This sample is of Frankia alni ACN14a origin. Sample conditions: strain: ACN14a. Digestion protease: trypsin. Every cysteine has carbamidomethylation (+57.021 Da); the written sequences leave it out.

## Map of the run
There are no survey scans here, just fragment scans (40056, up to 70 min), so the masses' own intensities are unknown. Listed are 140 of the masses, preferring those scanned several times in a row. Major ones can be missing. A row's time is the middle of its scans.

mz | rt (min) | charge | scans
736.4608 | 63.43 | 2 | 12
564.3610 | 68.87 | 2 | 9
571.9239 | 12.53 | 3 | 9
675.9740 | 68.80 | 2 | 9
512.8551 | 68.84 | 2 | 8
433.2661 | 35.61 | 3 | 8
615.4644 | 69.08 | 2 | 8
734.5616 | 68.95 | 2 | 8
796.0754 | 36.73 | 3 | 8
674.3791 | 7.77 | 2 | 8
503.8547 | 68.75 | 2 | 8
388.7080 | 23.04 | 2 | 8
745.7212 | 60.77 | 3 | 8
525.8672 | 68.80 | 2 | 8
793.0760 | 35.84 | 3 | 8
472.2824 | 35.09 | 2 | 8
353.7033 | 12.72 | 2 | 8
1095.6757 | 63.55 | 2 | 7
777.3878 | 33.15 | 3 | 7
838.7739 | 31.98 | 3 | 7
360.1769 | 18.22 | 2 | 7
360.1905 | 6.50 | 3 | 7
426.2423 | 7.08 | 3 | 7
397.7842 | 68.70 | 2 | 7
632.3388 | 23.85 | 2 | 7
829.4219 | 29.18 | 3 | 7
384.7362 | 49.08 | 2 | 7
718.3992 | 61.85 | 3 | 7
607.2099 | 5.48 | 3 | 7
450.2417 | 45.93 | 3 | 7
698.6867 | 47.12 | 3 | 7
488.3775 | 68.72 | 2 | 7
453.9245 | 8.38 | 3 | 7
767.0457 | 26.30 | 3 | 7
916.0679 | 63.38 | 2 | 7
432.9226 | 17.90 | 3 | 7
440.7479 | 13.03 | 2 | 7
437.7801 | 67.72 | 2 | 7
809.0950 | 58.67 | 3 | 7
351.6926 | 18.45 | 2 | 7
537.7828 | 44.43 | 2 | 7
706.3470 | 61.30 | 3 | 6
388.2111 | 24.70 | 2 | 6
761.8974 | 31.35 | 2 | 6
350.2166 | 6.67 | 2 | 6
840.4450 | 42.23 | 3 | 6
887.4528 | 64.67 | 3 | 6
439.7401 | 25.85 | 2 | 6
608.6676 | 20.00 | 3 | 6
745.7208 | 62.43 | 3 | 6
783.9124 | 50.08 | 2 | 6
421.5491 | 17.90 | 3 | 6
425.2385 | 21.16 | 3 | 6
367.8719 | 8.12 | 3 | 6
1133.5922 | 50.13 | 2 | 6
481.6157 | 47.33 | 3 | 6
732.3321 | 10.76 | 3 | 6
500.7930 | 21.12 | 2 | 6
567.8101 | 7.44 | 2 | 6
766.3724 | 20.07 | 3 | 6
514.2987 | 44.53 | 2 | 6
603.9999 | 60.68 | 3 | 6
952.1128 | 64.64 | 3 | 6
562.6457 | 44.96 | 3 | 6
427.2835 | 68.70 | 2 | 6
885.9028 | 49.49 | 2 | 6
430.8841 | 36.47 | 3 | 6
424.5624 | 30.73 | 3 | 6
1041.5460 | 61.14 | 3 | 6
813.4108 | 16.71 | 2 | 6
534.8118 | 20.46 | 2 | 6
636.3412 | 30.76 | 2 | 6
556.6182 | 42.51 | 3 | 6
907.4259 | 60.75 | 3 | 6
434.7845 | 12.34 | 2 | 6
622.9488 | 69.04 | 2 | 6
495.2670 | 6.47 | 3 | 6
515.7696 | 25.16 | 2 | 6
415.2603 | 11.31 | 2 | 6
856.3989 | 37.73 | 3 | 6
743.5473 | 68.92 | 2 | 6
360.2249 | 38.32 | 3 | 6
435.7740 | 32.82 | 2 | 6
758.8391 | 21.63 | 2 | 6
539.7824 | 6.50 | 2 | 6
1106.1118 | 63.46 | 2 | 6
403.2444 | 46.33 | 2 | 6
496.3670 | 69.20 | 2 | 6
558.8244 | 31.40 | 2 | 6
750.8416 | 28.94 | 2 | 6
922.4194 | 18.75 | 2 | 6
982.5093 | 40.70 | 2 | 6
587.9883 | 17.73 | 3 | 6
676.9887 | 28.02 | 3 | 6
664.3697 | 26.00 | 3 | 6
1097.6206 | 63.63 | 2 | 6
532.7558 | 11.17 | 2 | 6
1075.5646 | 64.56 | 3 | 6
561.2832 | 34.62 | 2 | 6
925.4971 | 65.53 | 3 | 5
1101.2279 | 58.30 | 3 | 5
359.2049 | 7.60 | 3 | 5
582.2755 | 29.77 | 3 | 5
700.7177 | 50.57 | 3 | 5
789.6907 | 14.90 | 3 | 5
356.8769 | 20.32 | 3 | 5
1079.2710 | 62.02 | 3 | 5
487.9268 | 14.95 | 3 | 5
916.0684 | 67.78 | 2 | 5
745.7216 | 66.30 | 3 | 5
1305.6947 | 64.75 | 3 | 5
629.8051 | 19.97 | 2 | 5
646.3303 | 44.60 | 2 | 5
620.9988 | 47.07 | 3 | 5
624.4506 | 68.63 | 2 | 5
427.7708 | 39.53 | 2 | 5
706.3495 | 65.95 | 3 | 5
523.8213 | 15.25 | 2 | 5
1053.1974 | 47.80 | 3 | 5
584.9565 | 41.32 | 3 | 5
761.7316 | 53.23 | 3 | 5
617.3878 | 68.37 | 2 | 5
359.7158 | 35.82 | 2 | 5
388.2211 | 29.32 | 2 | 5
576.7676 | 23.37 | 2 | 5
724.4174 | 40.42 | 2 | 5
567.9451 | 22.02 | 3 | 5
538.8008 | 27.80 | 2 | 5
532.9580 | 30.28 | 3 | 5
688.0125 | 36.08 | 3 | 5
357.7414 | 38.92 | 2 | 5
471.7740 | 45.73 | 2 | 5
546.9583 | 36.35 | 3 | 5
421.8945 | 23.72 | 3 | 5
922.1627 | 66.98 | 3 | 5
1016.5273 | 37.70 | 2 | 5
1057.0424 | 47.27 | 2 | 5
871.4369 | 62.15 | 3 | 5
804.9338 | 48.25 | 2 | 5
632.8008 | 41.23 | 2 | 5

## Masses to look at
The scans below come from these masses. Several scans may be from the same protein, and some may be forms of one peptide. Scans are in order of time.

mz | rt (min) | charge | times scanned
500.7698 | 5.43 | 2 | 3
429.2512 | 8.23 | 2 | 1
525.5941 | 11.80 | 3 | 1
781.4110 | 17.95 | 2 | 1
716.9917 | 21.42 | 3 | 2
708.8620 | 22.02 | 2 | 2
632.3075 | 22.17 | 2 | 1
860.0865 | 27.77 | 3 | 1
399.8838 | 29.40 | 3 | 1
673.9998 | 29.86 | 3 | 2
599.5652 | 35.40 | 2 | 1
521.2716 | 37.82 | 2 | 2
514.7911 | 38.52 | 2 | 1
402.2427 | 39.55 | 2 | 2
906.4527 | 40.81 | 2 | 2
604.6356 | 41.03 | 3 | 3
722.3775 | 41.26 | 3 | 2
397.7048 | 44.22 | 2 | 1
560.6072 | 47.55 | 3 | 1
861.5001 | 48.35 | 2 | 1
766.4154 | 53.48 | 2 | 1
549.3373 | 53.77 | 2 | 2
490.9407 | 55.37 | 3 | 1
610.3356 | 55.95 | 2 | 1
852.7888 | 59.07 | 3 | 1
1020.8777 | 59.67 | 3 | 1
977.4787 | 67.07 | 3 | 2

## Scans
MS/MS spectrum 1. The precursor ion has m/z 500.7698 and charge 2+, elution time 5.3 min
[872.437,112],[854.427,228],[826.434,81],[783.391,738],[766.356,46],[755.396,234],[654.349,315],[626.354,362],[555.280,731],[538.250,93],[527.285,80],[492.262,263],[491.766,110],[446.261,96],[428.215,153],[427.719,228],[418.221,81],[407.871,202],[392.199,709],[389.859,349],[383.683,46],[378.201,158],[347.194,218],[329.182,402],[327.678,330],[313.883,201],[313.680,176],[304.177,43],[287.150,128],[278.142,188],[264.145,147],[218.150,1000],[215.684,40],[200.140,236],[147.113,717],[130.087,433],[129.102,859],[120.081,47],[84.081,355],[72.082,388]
Peak assignments: y1 (147.113), y2 (218.150), y3 (347.194), y4 (446.261), b2 (304.177), b3 (418.221), b4 (555.280), b4^2+ (278.142), b5 (654.349), b5^2+ (327.678), b6 (783.391), b6^2+ (392.199), b7 (854.427), b7^2+ (427.719), y1-H2O (129.102), y1-NH3 (130.087), y2-H2O (200.140), y3-H2O (329.182), b2-NH3 (287.150), b4-NH3 (538.250), b6-NH3^2+ (383.683), a4 (527.285), a5 (626.354), a6 (755.396), a7 (826.434), prec-H2O^2+ (491.766), prec-NH3^2+ (492.262), immonium V (72.082), immonium K-NH3 (84.081), immonium F (120.081)
Top hit: FRNHVEAK - secure, 99%

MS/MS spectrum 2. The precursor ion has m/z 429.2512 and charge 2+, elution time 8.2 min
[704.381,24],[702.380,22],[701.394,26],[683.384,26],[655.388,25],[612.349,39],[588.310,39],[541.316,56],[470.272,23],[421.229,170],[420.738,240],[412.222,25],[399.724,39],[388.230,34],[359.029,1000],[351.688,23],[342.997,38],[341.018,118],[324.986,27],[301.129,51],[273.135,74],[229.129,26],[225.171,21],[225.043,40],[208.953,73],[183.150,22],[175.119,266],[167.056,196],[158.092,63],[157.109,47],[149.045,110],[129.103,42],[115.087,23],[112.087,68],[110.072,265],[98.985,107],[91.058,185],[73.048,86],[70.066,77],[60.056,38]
Peak assignments: y1 (175.119), y4 (388.230), y6 (588.310), y7 (701.394), b4 (470.272), b6 (612.349), b7 (683.384), y1-H2O (157.109), y1-NH3 (158.092), y2-NH3 (229.129), a7 (655.388), prec-NH3^2+ (420.738), immonium R-NH3 (112.087)
Top hit: RLAEAAAR - secure, 99%

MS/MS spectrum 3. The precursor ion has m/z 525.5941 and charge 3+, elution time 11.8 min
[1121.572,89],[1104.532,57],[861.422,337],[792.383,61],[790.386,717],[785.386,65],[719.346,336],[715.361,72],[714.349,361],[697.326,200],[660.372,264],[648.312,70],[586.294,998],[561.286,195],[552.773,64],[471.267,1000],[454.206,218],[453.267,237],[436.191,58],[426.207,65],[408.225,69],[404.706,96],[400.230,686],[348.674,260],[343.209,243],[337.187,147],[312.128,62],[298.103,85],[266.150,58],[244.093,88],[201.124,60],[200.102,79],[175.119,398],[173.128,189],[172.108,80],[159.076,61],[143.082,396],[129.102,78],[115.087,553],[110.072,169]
Peak assignments: y1 (175.119), y3 (343.209), y3^2+ (172.108), y4 (400.230), y5 (471.267), y6 (586.294), y7 (714.349), y8 (785.386), y12 (1121.572), y12^2+ (561.286), b2 (143.082), b5 (454.206), b7 (648.312), b8 (719.346), b9 (790.386), b10 (861.422), y7-NH3 (697.326), y7-H2O^2+ (348.674), y12-NH3 (1104.532), y12-NH3^2+ (552.773), b5-H2O (436.191), a2 (115.087), a5 (426.207), int AS (159.076), int AQ (200.102), int QD (244.093), int PPA (266.150), int SSH (312.128), int PPAA (337.187), int PPAAA (408.225), immonium H (110.072)
Top hit: AASSHPPAAAQDAGPAR - secure, 99%

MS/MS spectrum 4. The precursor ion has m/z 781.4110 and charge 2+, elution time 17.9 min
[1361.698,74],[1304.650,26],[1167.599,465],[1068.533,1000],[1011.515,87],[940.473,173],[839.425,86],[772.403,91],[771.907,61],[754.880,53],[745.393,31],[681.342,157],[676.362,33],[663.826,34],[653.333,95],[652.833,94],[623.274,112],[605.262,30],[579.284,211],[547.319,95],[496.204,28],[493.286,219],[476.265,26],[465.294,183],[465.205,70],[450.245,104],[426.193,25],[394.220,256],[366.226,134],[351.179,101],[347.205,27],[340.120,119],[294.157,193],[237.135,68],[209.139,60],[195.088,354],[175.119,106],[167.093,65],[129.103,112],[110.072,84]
Peak assignments: -
Top hit: unknown
A peptide near this m/z would explain some peaks: AKGHVGATYESIATR (2+, m/z 780.91): y1 (175.119), y3 (347.205), b4 (394.220), b5 (493.286), y5 (547.319), y6 (676.362), y7 (839.425), y8 (940.473), y9 (1011.515), y10 (1068.533), y11 (1167.599)

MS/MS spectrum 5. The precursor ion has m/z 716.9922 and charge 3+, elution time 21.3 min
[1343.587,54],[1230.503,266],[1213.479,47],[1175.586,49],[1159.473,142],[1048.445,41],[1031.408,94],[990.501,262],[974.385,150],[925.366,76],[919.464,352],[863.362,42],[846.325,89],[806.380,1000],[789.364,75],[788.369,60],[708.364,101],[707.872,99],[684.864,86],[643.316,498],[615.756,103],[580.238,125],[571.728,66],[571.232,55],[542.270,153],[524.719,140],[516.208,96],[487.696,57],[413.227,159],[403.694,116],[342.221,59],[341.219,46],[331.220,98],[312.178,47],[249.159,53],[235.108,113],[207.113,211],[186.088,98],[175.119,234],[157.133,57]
Peak assignments: y1 (175.119), y2 (312.178), y3 (413.227), y4 (542.270), y5 (643.316), y6 (806.380), y6^2+ (403.694), y7 (919.464), y8 (990.501), y10 (1175.586), b2 (235.108), b7 (846.325), b8 (974.385), b8^2+ (487.696), b9 (1031.408), b9^2+ (516.208), b10 (1159.473), b10^2+ (580.238), b11 (1230.503), b11^2+ (615.756), b12 (1343.587), y6-H2O (788.369), b10-H2O^2+ (571.232), b10-NH3^2+ (571.728), b11-NH3 (1213.479), int QG (186.088)
Top hit: AYTEHDEQGQAIYTETHR - secure, 99%

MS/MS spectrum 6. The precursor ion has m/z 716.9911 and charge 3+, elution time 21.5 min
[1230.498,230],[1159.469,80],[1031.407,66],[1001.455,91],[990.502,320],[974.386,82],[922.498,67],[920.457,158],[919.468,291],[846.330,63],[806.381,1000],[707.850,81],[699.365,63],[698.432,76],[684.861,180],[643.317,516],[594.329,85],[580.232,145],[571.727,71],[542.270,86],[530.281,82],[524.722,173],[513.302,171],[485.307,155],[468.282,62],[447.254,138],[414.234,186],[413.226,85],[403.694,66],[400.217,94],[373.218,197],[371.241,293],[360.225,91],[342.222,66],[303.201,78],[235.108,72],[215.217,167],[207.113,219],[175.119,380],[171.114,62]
Same precursor as scan 5 and at about the same time. The peaks in common include scan 5's y1, y3, y4, y5, y6, y6^2+, y7 and y8.
Peak assignments: y1 (175.119), y3 (413.226), y4 (542.270), y5 (643.317), y6 (806.381), y6^2+ (403.694), y7 (919.468), y8 (990.502), b2 (235.108), b7 (846.330), b8 (974.386), b9 (1031.407), b10 (1159.469), b10^2+ (580.232), b11 (1230.498), b10-NH3^2+ (571.727)
Top hit: AYTEHDEQGQAIYTETHR - secure, 99%

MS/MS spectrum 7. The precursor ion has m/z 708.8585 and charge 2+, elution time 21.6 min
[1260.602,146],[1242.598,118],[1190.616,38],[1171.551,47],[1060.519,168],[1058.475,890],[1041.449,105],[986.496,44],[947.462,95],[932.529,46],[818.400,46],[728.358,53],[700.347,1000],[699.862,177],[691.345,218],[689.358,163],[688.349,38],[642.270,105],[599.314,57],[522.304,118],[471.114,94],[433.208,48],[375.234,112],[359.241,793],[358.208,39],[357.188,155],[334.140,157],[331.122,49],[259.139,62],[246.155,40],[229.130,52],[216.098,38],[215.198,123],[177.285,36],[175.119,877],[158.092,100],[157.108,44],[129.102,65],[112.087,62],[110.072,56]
Peak assignments: y1 (175.119), y2 (246.155), y3 (359.241), y7 (689.358), y8 (818.400), y10 (1060.519), y12 (1260.602), b3 (357.188), b5 (599.314), b6 (728.358), b10 (1058.475), b11 (1171.551), b12 (1242.598), y1-H2O (157.108), y1-NH3 (158.092), y2-NH3 (229.130), b10-NH3 (1041.449), prec-NH3^2+ (700.347), int SGA (216.098), int SGAD (331.122), immonium R-NH3 (112.087)
Top hit: RAEIEESGADIAR - secure, 99%

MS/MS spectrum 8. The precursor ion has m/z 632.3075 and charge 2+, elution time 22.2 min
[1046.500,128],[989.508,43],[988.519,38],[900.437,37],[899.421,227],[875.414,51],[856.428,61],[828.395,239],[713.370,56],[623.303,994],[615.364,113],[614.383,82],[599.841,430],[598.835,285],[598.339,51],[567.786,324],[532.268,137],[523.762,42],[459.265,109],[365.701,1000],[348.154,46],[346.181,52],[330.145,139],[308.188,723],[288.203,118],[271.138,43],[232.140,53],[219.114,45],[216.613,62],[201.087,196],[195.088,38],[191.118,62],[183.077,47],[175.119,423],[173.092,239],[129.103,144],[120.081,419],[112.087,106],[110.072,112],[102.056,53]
Peak assignments: y1 (175.119), y2 (232.140), y3 (346.181), y4 (459.265), y5 (615.364), y5^2+ (308.188), y6^2+ (365.701), y9^2+ (532.268), y10^2+ (567.786), b2 (201.087), b3 (348.154), y5-NH3 (598.339), y6-NH3 (713.370), y7-NH3 (828.395), y9-NH3 (1046.500), b2-H2O (183.077), b3-H2O (330.145), a1 (102.056), a2 (173.092), prec-H2O^2+ (623.303), int AF-CO (191.118), int AF (219.114), immonium R-NH3 (112.087), immonium F (120.081)
Top hit: EAFADDRINGR - secure, 99%

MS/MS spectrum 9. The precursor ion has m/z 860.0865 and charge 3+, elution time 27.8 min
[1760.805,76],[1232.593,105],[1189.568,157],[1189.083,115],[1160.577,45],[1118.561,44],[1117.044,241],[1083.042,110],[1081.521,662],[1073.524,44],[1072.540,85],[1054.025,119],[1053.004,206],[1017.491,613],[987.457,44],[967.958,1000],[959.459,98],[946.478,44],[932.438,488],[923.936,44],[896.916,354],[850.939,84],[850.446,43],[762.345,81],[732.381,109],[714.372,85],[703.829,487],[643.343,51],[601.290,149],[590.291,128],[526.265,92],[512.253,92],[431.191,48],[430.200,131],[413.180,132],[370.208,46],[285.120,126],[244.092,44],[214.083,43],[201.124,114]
Peak assignments: y6 (732.381), y8 (946.478), y12^2+ (703.829), y16^2+ (896.916), y17^2+ (932.438), y18^2+ (967.958), y19^2+ (1017.491), y20^2+ (1053.004), y21^2+ (1081.521), y22^2+ (1117.044), y23^2+ (1160.577), y24^2+ (1189.083), y25^2+ (1232.593), b2 (201.124), b8 (643.343), b9 (714.372), y17-NH3^2+ (923.936), y18-NH3^2+ (959.459), b7-H2O (526.265), int QD (244.092)
Top hit: LSGSAGAVAAASLDAHHDVDRSAQDR selected as M+1 - secure, 99%

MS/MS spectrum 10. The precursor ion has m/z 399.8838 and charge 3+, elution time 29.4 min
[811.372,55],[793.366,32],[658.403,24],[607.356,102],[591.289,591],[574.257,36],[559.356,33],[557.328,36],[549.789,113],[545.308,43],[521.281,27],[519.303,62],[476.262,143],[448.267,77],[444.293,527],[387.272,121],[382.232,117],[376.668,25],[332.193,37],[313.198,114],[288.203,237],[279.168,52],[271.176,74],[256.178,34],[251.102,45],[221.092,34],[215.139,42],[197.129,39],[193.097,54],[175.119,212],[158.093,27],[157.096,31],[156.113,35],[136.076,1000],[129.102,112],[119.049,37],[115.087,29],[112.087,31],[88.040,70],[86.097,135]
Peak assignments: y1 (175.119), y2 (288.203), y3 (387.272), y4 (444.293), y5 (607.356), b2 (256.178), b3 (313.198), b4 (476.262), b5 (591.289), b7 (811.372), y1-NH3 (158.093), y2-NH3 (271.176), b5-NH3 (574.257), b7-H2O (793.366), a4 (448.267), int VG-CO (129.102), int VG (157.096), int GY-CO (193.097), int GY (221.092), immonium L/I (86.097), immonium D (88.040), immonium R-NH3 (112.087), immonium Y (136.076)
Top hit: RVGYDYGVIR - secure, 99%

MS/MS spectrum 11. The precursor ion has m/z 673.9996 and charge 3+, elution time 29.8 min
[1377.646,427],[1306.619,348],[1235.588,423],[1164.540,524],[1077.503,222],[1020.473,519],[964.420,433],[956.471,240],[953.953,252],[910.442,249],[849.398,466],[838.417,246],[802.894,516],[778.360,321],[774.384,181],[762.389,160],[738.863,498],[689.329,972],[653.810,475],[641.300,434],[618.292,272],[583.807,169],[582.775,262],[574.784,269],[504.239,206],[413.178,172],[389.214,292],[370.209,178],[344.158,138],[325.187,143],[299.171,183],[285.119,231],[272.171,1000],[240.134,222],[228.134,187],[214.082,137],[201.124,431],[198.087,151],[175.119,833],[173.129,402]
Peak assignments: y1 (175.119), y3 (389.214), y4 (504.239), y5 (641.300), y6 (778.360), y7 (849.398), y8 (964.420), y9 (1077.503), y10 (1164.540), y10^2+ (582.775), y11 (1235.588), y11^2+ (618.292), y12 (1306.619), y12^2+ (653.810), y13 (1377.646), y13^2+ (689.329), y14^2+ (738.863), y15^2+ (774.384), y16^2+ (802.894), y17^2+ (838.417), y19^2+ (910.442), y20^2+ (953.953), b2 (201.124), b3-H2O (240.134), a2 (173.129), int GAV (228.134), int AGAV (299.171)
Top hit: LSGSAGAVAAASLDAHHDVDR - secure, 99%

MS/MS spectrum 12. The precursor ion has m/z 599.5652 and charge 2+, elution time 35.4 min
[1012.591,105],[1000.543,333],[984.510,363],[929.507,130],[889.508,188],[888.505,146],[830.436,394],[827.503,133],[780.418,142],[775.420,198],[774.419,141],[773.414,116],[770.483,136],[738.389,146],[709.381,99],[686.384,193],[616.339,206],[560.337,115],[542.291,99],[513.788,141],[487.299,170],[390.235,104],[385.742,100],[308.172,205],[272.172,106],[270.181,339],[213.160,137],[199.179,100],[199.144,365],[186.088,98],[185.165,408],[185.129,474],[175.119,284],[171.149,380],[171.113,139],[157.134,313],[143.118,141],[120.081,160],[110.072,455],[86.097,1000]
Peak assignments: -
Top hit: unassigned

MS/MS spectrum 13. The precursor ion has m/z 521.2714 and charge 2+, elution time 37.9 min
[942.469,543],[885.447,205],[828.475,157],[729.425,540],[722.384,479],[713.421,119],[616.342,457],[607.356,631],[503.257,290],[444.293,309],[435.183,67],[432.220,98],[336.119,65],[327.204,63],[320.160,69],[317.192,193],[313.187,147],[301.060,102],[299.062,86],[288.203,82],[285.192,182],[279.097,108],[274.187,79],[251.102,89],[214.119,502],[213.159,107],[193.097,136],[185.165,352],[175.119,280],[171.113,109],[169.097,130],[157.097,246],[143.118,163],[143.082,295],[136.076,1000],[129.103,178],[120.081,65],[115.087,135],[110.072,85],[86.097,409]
Compared with scan 10, this peptide measures about 156.10 Da lighter. Recurring here: that scan's y1, y2, y4 and y5. Moved by the same mass: that scan's b3 to 157.097 (b2 here), b4 to 320.160 (b3 here), b5 to 435.183 (b4 here).
Peak assignments: y1 (175.119), y2 (288.203), y4 (444.293), y5 (607.356), y6 (722.384), y7 (885.447), y8 (942.469), b2 (157.097), b3 (320.160), b4 (435.183), a2 (129.103), int VI-CO (185.165), int VI (213.159), int YD-CO (251.102), int YD (279.097), int GYD (336.119), immonium L/I (86.097), immonium Y (136.076)
Top hit: VGYDYGVIR - secure, 99%

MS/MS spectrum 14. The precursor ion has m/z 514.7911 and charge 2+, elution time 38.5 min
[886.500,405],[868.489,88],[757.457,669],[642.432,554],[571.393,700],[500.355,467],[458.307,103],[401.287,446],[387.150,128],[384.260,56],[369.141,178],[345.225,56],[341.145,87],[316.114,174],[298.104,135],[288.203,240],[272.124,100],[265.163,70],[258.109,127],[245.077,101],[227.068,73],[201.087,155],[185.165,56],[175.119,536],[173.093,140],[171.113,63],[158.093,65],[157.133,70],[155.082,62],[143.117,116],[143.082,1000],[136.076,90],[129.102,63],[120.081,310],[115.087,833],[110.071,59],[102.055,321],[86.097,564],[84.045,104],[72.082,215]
Peak assignments: y1 (175.119), y2 (288.203), y3 (401.287), y4 (500.355), y5 (571.393), y6 (642.432), y7 (757.457), y8 (886.500), b2 (143.082), b3 (272.124), b4 (387.150), y1-NH3 (158.093), y3-NH3 (384.260), y8-H2O (868.489), b4-H2O (369.141), a2 (115.087), int AV-CO (143.117), int AV (171.113), int AE-CO (173.093), int AE (201.087), int ED-H2O (227.068), int ED (245.077), int DAA (258.109), int AED-H2O (298.104), int AED (316.114), immonium V (72.082), immonium E-H2O (84.045), immonium L/I (86.097), immonium E (102.055)
Top hit: AAEDAAVLLR - secure, 99%

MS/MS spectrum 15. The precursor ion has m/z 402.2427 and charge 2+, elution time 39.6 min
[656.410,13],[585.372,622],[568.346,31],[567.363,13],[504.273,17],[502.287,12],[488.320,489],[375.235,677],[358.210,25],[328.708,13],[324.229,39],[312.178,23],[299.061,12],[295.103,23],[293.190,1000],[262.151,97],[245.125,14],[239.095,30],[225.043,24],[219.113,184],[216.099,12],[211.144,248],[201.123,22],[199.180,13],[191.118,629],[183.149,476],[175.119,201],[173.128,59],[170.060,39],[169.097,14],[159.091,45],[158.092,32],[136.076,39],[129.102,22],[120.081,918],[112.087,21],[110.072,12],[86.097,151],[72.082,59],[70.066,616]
Peak assignments: y1 (175.119), y2 (262.151), y3 (375.235), y4 (488.320), y5 (585.372), y5^2+ (293.190), y6 (656.410), y6^2+ (328.708), b2 (219.113), y1-NH3 (158.092), y2-NH3 (245.125), y3-NH3 (358.210), y5-H2O (567.363), y5-NH3 (568.346), a2 (191.118), int AP (169.097), int LS-CO (173.128), int PL-CO (183.149), int LS (201.123), int PL (211.144), int PLL (324.229), immonium P (70.066), immonium L/I (86.097), immonium R-NH3 (112.087), immonium F (120.081)
Top hit: FAPLLSR - secure, 99%

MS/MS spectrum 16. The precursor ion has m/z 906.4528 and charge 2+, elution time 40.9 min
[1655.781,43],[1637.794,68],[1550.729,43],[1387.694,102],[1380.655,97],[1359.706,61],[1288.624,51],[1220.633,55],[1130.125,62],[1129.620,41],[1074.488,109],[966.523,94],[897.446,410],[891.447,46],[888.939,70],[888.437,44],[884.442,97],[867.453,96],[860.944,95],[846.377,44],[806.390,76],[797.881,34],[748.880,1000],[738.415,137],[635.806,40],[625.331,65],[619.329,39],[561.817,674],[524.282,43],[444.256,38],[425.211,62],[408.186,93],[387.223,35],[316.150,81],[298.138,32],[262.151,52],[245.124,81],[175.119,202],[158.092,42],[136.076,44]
Peak assignments: y1 (175.119), y2 (262.151), y3 (425.211), y4 (524.282), y5 (625.331), y6 (738.415), y7 (867.453), y8 (966.523), y9^2+ (561.817), y10^2+ (619.329), y12^2+ (748.880), y13^2+ (806.390), b3 (316.150), b7 (846.377), b9 (1074.488), b11 (1288.624), b12 (1387.694), b14 (1637.794), y1-NH3 (158.092), y2-NH3 (245.124), y3-NH3 (408.186), y10-NH3 (1220.633), y11-NH3 (1380.655), y13-NH3^2+ (797.881), b3-H2O (298.138), b11-H2O^2+ (635.806), prec-H2O^2+ (897.446), immonium Y (136.076)
Top hit: LSDVCDRVELTVYSR - secure, 99%

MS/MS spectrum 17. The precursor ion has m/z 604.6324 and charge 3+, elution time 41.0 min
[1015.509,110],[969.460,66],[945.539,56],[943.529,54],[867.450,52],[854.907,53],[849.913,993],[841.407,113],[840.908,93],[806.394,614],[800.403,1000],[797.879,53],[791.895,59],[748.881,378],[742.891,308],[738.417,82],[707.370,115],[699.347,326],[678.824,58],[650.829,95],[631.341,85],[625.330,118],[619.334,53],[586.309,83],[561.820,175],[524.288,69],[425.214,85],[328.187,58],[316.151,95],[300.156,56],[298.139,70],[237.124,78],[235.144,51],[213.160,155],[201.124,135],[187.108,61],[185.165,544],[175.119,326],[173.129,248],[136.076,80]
The same neutral mass as scan 16, in a different charge state and at about the same time. Shared peaks include that scan's y4, y5, y6, y7, y9^2+, y10^2+, y12^2+ and y13^2+.
Peak assignments: y1 (175.119), y3 (425.214), y4 (524.288), y5 (625.330), y6 (738.417), y7 (867.450), y9^2+ (561.820), y10^2+ (619.334), y11^2+ (699.347), y12^2+ (748.881), y13^2+ (806.394), y14^2+ (849.913), b2 (201.124), b3 (316.151), y13-NH3^2+ (797.879), y14-H2O^2+ (840.908), y14-NH3^2+ (841.407), b3-H2O (298.139), a2 (173.129), immonium Y (136.076)
Top hit: LSDVCDRVELTVYSR - probable, 90%

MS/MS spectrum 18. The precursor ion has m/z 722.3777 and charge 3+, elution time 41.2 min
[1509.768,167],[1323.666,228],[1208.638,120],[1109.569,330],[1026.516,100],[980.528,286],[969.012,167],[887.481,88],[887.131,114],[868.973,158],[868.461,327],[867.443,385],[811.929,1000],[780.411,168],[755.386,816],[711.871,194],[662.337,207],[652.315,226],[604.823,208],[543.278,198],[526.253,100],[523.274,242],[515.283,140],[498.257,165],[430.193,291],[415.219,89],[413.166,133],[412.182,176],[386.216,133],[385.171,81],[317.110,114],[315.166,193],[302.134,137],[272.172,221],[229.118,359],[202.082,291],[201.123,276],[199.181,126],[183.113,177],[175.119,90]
Peak assignments: y1 (175.119), y2 (272.172), y3 (386.216), y4 (523.274), y5 (652.315), y6 (780.411), y7 (867.443), y8 (980.528), y9 (1109.569), y10 (1208.638), y10^2+ (604.823), y11 (1323.666), y11^2+ (662.337), y12^2+ (711.871), y13 (1509.768), y13^2+ (755.386), y14^2+ (811.929), y17^2+ (969.012), y18^2+ (1026.516), b2 (229.118), b4 (430.193), b5 (543.278), b4-H2O (412.182), b4-NH3 (413.166), b5-NH3 (526.253), a2 (201.123), a5 (515.283), int SN (202.082), int SVD (302.134), int SNI (315.166), int DSN (317.110), int ISVD (415.219)
Top hit: LDSNIISVDVELSKEHNPR - secure, 99%

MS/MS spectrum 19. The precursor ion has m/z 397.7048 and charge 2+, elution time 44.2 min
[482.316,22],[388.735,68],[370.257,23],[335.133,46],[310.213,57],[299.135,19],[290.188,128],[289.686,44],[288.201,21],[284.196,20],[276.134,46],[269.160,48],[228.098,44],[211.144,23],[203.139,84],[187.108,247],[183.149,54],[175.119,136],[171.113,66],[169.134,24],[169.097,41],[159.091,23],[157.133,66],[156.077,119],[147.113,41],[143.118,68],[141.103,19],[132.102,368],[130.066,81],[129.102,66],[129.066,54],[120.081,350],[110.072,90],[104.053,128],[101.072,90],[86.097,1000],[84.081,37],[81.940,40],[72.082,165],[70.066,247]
Peak assignments: y1 (132.102), y2 (203.139), b2 (129.066), b3 (276.134), a2 (101.072), immonium L/I (86.097), immonium F (120.081)
Top hit: GAFASSAAL - outside chance, 30%; alternatively anything else - favoured, 70%

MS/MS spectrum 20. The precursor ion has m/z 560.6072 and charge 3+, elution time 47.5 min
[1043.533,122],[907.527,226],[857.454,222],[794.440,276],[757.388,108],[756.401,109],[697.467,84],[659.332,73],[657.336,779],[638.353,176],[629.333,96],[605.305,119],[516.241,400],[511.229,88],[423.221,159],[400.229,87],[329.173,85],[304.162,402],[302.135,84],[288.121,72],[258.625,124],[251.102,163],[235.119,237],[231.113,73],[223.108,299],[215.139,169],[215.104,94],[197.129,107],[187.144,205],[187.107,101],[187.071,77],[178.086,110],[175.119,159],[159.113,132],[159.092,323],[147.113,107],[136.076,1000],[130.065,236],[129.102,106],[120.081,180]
Peak assignments: y1 (147.113), y3 (423.221), y5 (657.336), y5^2+ (329.173), y6 (756.401), y7 (857.454), y8 (1043.533), b2 (251.102), y1-H2O (129.102), a2 (223.108), int SV-CO (159.113), int DA (187.071), int SV (187.107), int VP (197.129), int VD (215.104), int PH (235.119), int DAT (288.121), int SVD (302.135), int PHFE (511.229), immonium F (120.081), immonium Y (136.076), immonium W (159.092)
Top hit: YSVDATWTVPHFEK - secure, 99%

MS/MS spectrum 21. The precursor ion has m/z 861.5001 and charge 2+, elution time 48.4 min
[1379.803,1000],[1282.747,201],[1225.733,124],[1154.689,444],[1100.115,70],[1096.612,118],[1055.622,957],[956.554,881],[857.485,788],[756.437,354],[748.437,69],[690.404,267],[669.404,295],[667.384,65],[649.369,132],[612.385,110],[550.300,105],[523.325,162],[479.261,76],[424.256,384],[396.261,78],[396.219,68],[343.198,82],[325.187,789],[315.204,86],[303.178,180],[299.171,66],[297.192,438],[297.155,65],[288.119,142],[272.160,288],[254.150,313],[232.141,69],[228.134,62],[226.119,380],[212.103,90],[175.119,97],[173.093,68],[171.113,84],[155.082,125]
Peak assignments: y1 (175.119), y2 (232.141), y3 (303.178), y6 (612.385), y7 (669.404), y8 (756.437), y9 (857.485), y10 (956.554), y11 (1055.622), y12 (1154.689), y13 (1225.733), y14 (1282.747), y15 (1379.803), y15^2+ (690.404), b2 (171.113), b3 (272.160), b4 (343.198), b8 (667.384), b3-H2O (254.150), b4-H2O (325.187), b6-H2O (479.261), b7-H2O (550.300), b8-H2O (649.369), b9-H2O (748.437), a4 (315.204), int PG (155.082), int TA (173.093), int APG (226.119), int GAV (228.134), int APGA (297.155), int PGAVV (424.256), int PGAVVV (523.325)
Top hit: LGTAPGAVVVTSGPLVAGR - secure, 99%

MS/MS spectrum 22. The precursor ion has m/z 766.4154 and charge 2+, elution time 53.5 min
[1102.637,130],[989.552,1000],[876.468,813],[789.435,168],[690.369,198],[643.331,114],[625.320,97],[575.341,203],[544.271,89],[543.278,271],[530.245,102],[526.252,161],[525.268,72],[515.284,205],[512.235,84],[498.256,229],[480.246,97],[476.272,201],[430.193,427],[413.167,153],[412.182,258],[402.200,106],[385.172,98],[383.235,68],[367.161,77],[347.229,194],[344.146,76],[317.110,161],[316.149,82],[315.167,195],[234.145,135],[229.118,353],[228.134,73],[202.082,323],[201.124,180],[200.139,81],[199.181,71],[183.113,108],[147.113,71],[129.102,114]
Compared with scan 18, this peptide measures about 633.30 Da lighter. Shared peaks include scan 18's b2, b4 and b5. Moved by the same mass: scan 18's y6 to 147.113 (y1 here), y7 to 234.145 (y2 here), y8 to 347.229 (y3 here), y9 to 476.272 (y4 here), y10 to 575.341 (y5 here).
Peak assignments: y1 (147.113), y2 (234.145), y3 (347.229), y4 (476.272), y5 (575.341), y6 (690.369), y7 (789.435), y8 (876.468), y9 (989.552), y10 (1102.637), b2 (229.118), b3 (316.149), b4 (430.193), b5 (543.278), y1-H2O (129.102), b4-H2O (412.182), b4-NH3 (413.167), b5-H2O (525.268), b5-NH3 (526.252), a2 (201.124), a4 (402.200), a5 (515.284), int NI-CO (200.139), int SN (202.082), int NI (228.134), int SNI (315.167), int DSN (317.110), int DVE (344.146)
Top hit: LDSNIISVDVELSK - secure, 99%

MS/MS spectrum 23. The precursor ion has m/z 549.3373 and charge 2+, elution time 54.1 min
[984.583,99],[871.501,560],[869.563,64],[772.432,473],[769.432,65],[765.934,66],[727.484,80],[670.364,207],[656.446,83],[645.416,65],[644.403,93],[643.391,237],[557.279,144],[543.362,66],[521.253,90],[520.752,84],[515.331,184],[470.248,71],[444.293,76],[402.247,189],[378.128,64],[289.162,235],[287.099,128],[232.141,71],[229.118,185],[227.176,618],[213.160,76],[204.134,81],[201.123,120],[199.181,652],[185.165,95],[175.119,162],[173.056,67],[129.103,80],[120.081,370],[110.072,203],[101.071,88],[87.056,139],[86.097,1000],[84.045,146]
Peak assignments: y1 (175.119), y2 (232.141), y4 (444.293), y5 (543.362), y6 (656.446), y7 (727.484), y9 (869.563), y10 (984.583), b2 (229.118), a2 (201.123), immonium L/I (86.097)
Top hit: LDAAALVLVGR - secure, 99%
Likely interfering peptide: LLVEQLIGGR (2+, m/z 549.34): b2 (227.176), y3 (289.162), y4 (402.247), y5 (515.331), y6 (643.391), y7 (772.432), y8 (871.501)

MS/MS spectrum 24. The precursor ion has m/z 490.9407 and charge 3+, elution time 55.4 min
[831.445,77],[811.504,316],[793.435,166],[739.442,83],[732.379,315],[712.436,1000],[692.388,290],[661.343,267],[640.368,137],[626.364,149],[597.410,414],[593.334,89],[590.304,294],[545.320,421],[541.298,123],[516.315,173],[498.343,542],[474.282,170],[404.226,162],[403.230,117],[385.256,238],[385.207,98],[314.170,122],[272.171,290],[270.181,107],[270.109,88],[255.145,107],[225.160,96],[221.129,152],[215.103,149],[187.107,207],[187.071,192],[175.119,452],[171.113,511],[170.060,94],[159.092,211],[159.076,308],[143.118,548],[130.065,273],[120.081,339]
Peak assignments: y1 (175.119), y3 (404.226), y4 (590.304), y5 (661.343), y6 (732.379), y7 (831.445), b5 (541.298), b6 (640.368), b7 (739.442), int LEA (314.170), immonium W (159.092)
Top hit: QVLEAVVAAWQTR - secure, 99%
Likely interfering peptide: GLVDVLIPR (2+, m/z 491.31): b2 (171.113), b3 (270.181), y2 (272.171), b4 (385.207), y3 (385.256), y4 (498.343), y5 (597.410), y6 (712.436), y7 (811.504)

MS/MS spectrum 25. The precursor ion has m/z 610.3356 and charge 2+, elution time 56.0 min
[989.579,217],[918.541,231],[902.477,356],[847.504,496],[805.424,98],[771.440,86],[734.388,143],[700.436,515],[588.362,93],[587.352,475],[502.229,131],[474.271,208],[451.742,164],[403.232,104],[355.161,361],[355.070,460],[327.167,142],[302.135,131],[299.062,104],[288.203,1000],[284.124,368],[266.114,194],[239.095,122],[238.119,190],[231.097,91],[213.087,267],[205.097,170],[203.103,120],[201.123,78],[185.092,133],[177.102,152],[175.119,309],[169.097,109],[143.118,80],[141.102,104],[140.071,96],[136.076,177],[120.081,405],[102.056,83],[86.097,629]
Peak assignments: y1 (175.119), y2 (288.203), y3 (403.232), y4 (474.271), y5 (587.352), y6 (700.436), y7 (847.504), y8 (918.541), y9 (989.579), b2 (231.097), b3 (302.135), b2-H2O (213.087), b3-H2O (284.124), b4-H2O (355.161), b5-H2O (502.229), a1 (102.056), a2 (203.103), immonium L/I (86.097), immonium F (120.081)
Top hit: ETAAFLLADLR - secure, 99%

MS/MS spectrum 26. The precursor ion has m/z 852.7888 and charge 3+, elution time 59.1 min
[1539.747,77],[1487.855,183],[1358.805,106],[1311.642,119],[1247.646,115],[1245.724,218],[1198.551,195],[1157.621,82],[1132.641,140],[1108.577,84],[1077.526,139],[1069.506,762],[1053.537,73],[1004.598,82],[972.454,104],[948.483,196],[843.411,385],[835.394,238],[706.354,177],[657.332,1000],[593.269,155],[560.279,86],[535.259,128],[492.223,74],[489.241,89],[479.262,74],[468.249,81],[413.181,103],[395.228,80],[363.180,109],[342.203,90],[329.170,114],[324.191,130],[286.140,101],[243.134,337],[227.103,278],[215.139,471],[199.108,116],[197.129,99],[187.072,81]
Peak assignments: y4 (489.241), y5 (560.279), y6 (657.332), y6^2+ (329.170), y7 (843.411), y8 (972.454), y9 (1069.506), y9^2+ (535.259), y10 (1198.551), y11 (1311.642), y13 (1539.747), y21^2+ (1157.621), b2 (243.134), b3 (342.203), b11 (1132.641), b12 (1245.724), b13 (1358.805), b14 (1487.855), b3-H2O (324.191), b4-H2O (395.228), a2 (215.139), int EP-CO (199.108), int EP (227.103), int PEW (413.181), int ILHD (479.262)
Top hit: EIVAAGLILHDIIEPEWPAGQER - secure, 99%

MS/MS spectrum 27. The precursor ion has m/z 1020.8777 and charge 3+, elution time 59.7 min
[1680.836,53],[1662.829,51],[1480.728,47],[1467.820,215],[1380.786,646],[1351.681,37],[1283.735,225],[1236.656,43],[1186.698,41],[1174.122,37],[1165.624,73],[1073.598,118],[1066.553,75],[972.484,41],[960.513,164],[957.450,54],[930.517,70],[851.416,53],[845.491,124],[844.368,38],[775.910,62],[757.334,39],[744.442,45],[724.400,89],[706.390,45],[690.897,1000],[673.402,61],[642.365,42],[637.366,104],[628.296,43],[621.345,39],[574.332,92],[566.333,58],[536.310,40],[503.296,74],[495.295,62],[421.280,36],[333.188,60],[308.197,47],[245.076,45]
Peak assignments: y3 (333.188), y5 (503.296), y6 (574.332), y7 (673.402), y8 (744.442), y9 (845.491), y10 (960.513), y11 (1073.598), y12 (1186.698), y13 (1283.735), y13^2+ (642.365), y14 (1380.786), y14^2+ (690.897), y15 (1467.820), b6 (495.295), b7 (566.333), b8 (637.366), b9 (724.400), b13 (1066.553), b14 (1165.624), b15 (1236.656), b16 (1351.681), b17 (1480.728), b19 (1680.836), b9-H2O (706.390), b19-H2O (1662.829), int DE (245.076), int PPL (308.197), int PPLL (421.280), int PPLLD (536.310)
Top hit: GPVAGLAASPTSGVADELSPPLLDTAVAGLSAR - secure, 99%

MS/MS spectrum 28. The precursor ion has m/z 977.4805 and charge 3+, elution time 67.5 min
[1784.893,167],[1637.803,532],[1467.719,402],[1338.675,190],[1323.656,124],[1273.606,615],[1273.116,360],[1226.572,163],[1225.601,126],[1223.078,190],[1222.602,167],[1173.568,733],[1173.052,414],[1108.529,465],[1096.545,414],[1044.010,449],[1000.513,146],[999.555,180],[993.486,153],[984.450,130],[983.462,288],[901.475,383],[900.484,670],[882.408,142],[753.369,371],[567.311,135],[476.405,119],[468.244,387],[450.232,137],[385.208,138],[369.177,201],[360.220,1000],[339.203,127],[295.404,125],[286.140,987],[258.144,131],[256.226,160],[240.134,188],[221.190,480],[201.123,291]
Peak assignments: -
Top hit: not identified

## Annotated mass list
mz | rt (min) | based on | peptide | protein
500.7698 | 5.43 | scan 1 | FRNHVEAK | hpf
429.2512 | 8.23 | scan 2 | RLAEAAAR | Spermatogenesis-associated protein 20-like TRX domain-containing protein (Q0RCJ3)
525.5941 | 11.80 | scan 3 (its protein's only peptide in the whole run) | AASSHPPAAAQDAGPAR | panC4 (rests on one peptide)
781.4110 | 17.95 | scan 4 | unknown | -
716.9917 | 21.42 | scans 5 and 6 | AYTEHDEQGQAIYTETHR | SAM-dependent methyltransferase (Q0RSN7)
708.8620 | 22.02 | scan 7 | RAEIEESGADIAR | Spermatogenesis-associated protein 20-like TRX domain-containing protein (Q0RCJ3)
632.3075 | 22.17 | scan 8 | EAFADDRINGR | Response regulator (Q0RAX5)
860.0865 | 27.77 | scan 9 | LSGSAGAVAAASLDAHHDVDRSAQDR selected as M+1 | hpf
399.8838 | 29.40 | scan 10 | RVGYDYGVIR | hpf
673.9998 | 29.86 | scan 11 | LSGSAGAVAAASLDAHHDVDR | hpf
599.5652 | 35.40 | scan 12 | unknown | -
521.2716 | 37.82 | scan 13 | VGYDYGVIR | hpf
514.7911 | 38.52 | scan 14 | AAEDAAVLLR | Spermatogenesis-associated protein 20-like TRX domain-containing protein (Q0RCJ3)
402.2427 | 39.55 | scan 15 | FAPLLSR | Spermatogenesis-associated protein 20-like TRX domain-containing protein (Q0RCJ3)
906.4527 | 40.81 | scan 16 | LSDVCDRVELTVYSR | hpf
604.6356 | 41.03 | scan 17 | LSDVCDRVELTVYSR | hpf
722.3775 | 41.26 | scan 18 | LDSNIISVDVELSKEHNPR | hpf
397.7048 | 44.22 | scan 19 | GAFASSAAL (only a guess) | hpf, if the peptide is right
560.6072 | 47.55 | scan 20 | YSVDATWTVPHFEK | Spermatogenesis-associated protein 20-like TRX domain-containing protein (Q0RCJ3)
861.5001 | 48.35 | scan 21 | LGTAPGAVVVTSGPLVAGR | Spermatogenesis-associated protein 20-like TRX domain-containing protein (Q0RCJ3)
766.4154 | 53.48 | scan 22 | LDSNIISVDVELSK | hpf
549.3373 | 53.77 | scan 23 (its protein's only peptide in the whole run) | LDAAALVLVGR | Mycothiol-dependent maleylpyruvate isomerase metal-binding domain-containing protein (Q0RIA6) (rests on one peptide)
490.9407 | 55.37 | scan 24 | QVLEAVVAAWQTR | Spermatogenesis-associated protein 20-like TRX domain-containing protein (Q0RCJ3)
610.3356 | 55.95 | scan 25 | ETAAFLLADLR | Spermatogenesis-associated protein 20-like TRX domain-containing protein (Q0RCJ3)
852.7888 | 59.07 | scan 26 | EIVAAGLILHDIIEPEWPAGQER | SAM-dependent methyltransferase (Q0RSN7)
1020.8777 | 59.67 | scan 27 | GPVAGLAASPTSGVADELSPPLLDTAVAGLSAR | Spermatogenesis-associated protein 20-like TRX domain-containing protein (Q0RCJ3)
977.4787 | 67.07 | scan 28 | unknown | -

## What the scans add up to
- Scans 1, 9, 10, 11, 13, 16, 17, 18 and 22: 8 peptides of Ribosome hibernation promoting factor (hpf, Q0RR58). These scans cover residues 19-26, 33-66 and 223-258 of its 267 residues. Scan 19 may belong here too.
- Scans 2, 7, 14, 15, 20, 21, 24, 25 and 27: 9 peptides of Spermatogenesis-associated protein 20-like TRX domain-containing protein (FRAAL6208, Q0RCJ3). These scans cover residues 136-202, 264-277, 307-317, 449-458, 583-589 and 625-643 of its 676 residues.
- Scans 5, 6 and 26: 2 peptides of SAM-dependent methyltransferase (FRAAL0751, Q0RSN7). These scans cover residues 232-249 and 257-279 of its 306 residues.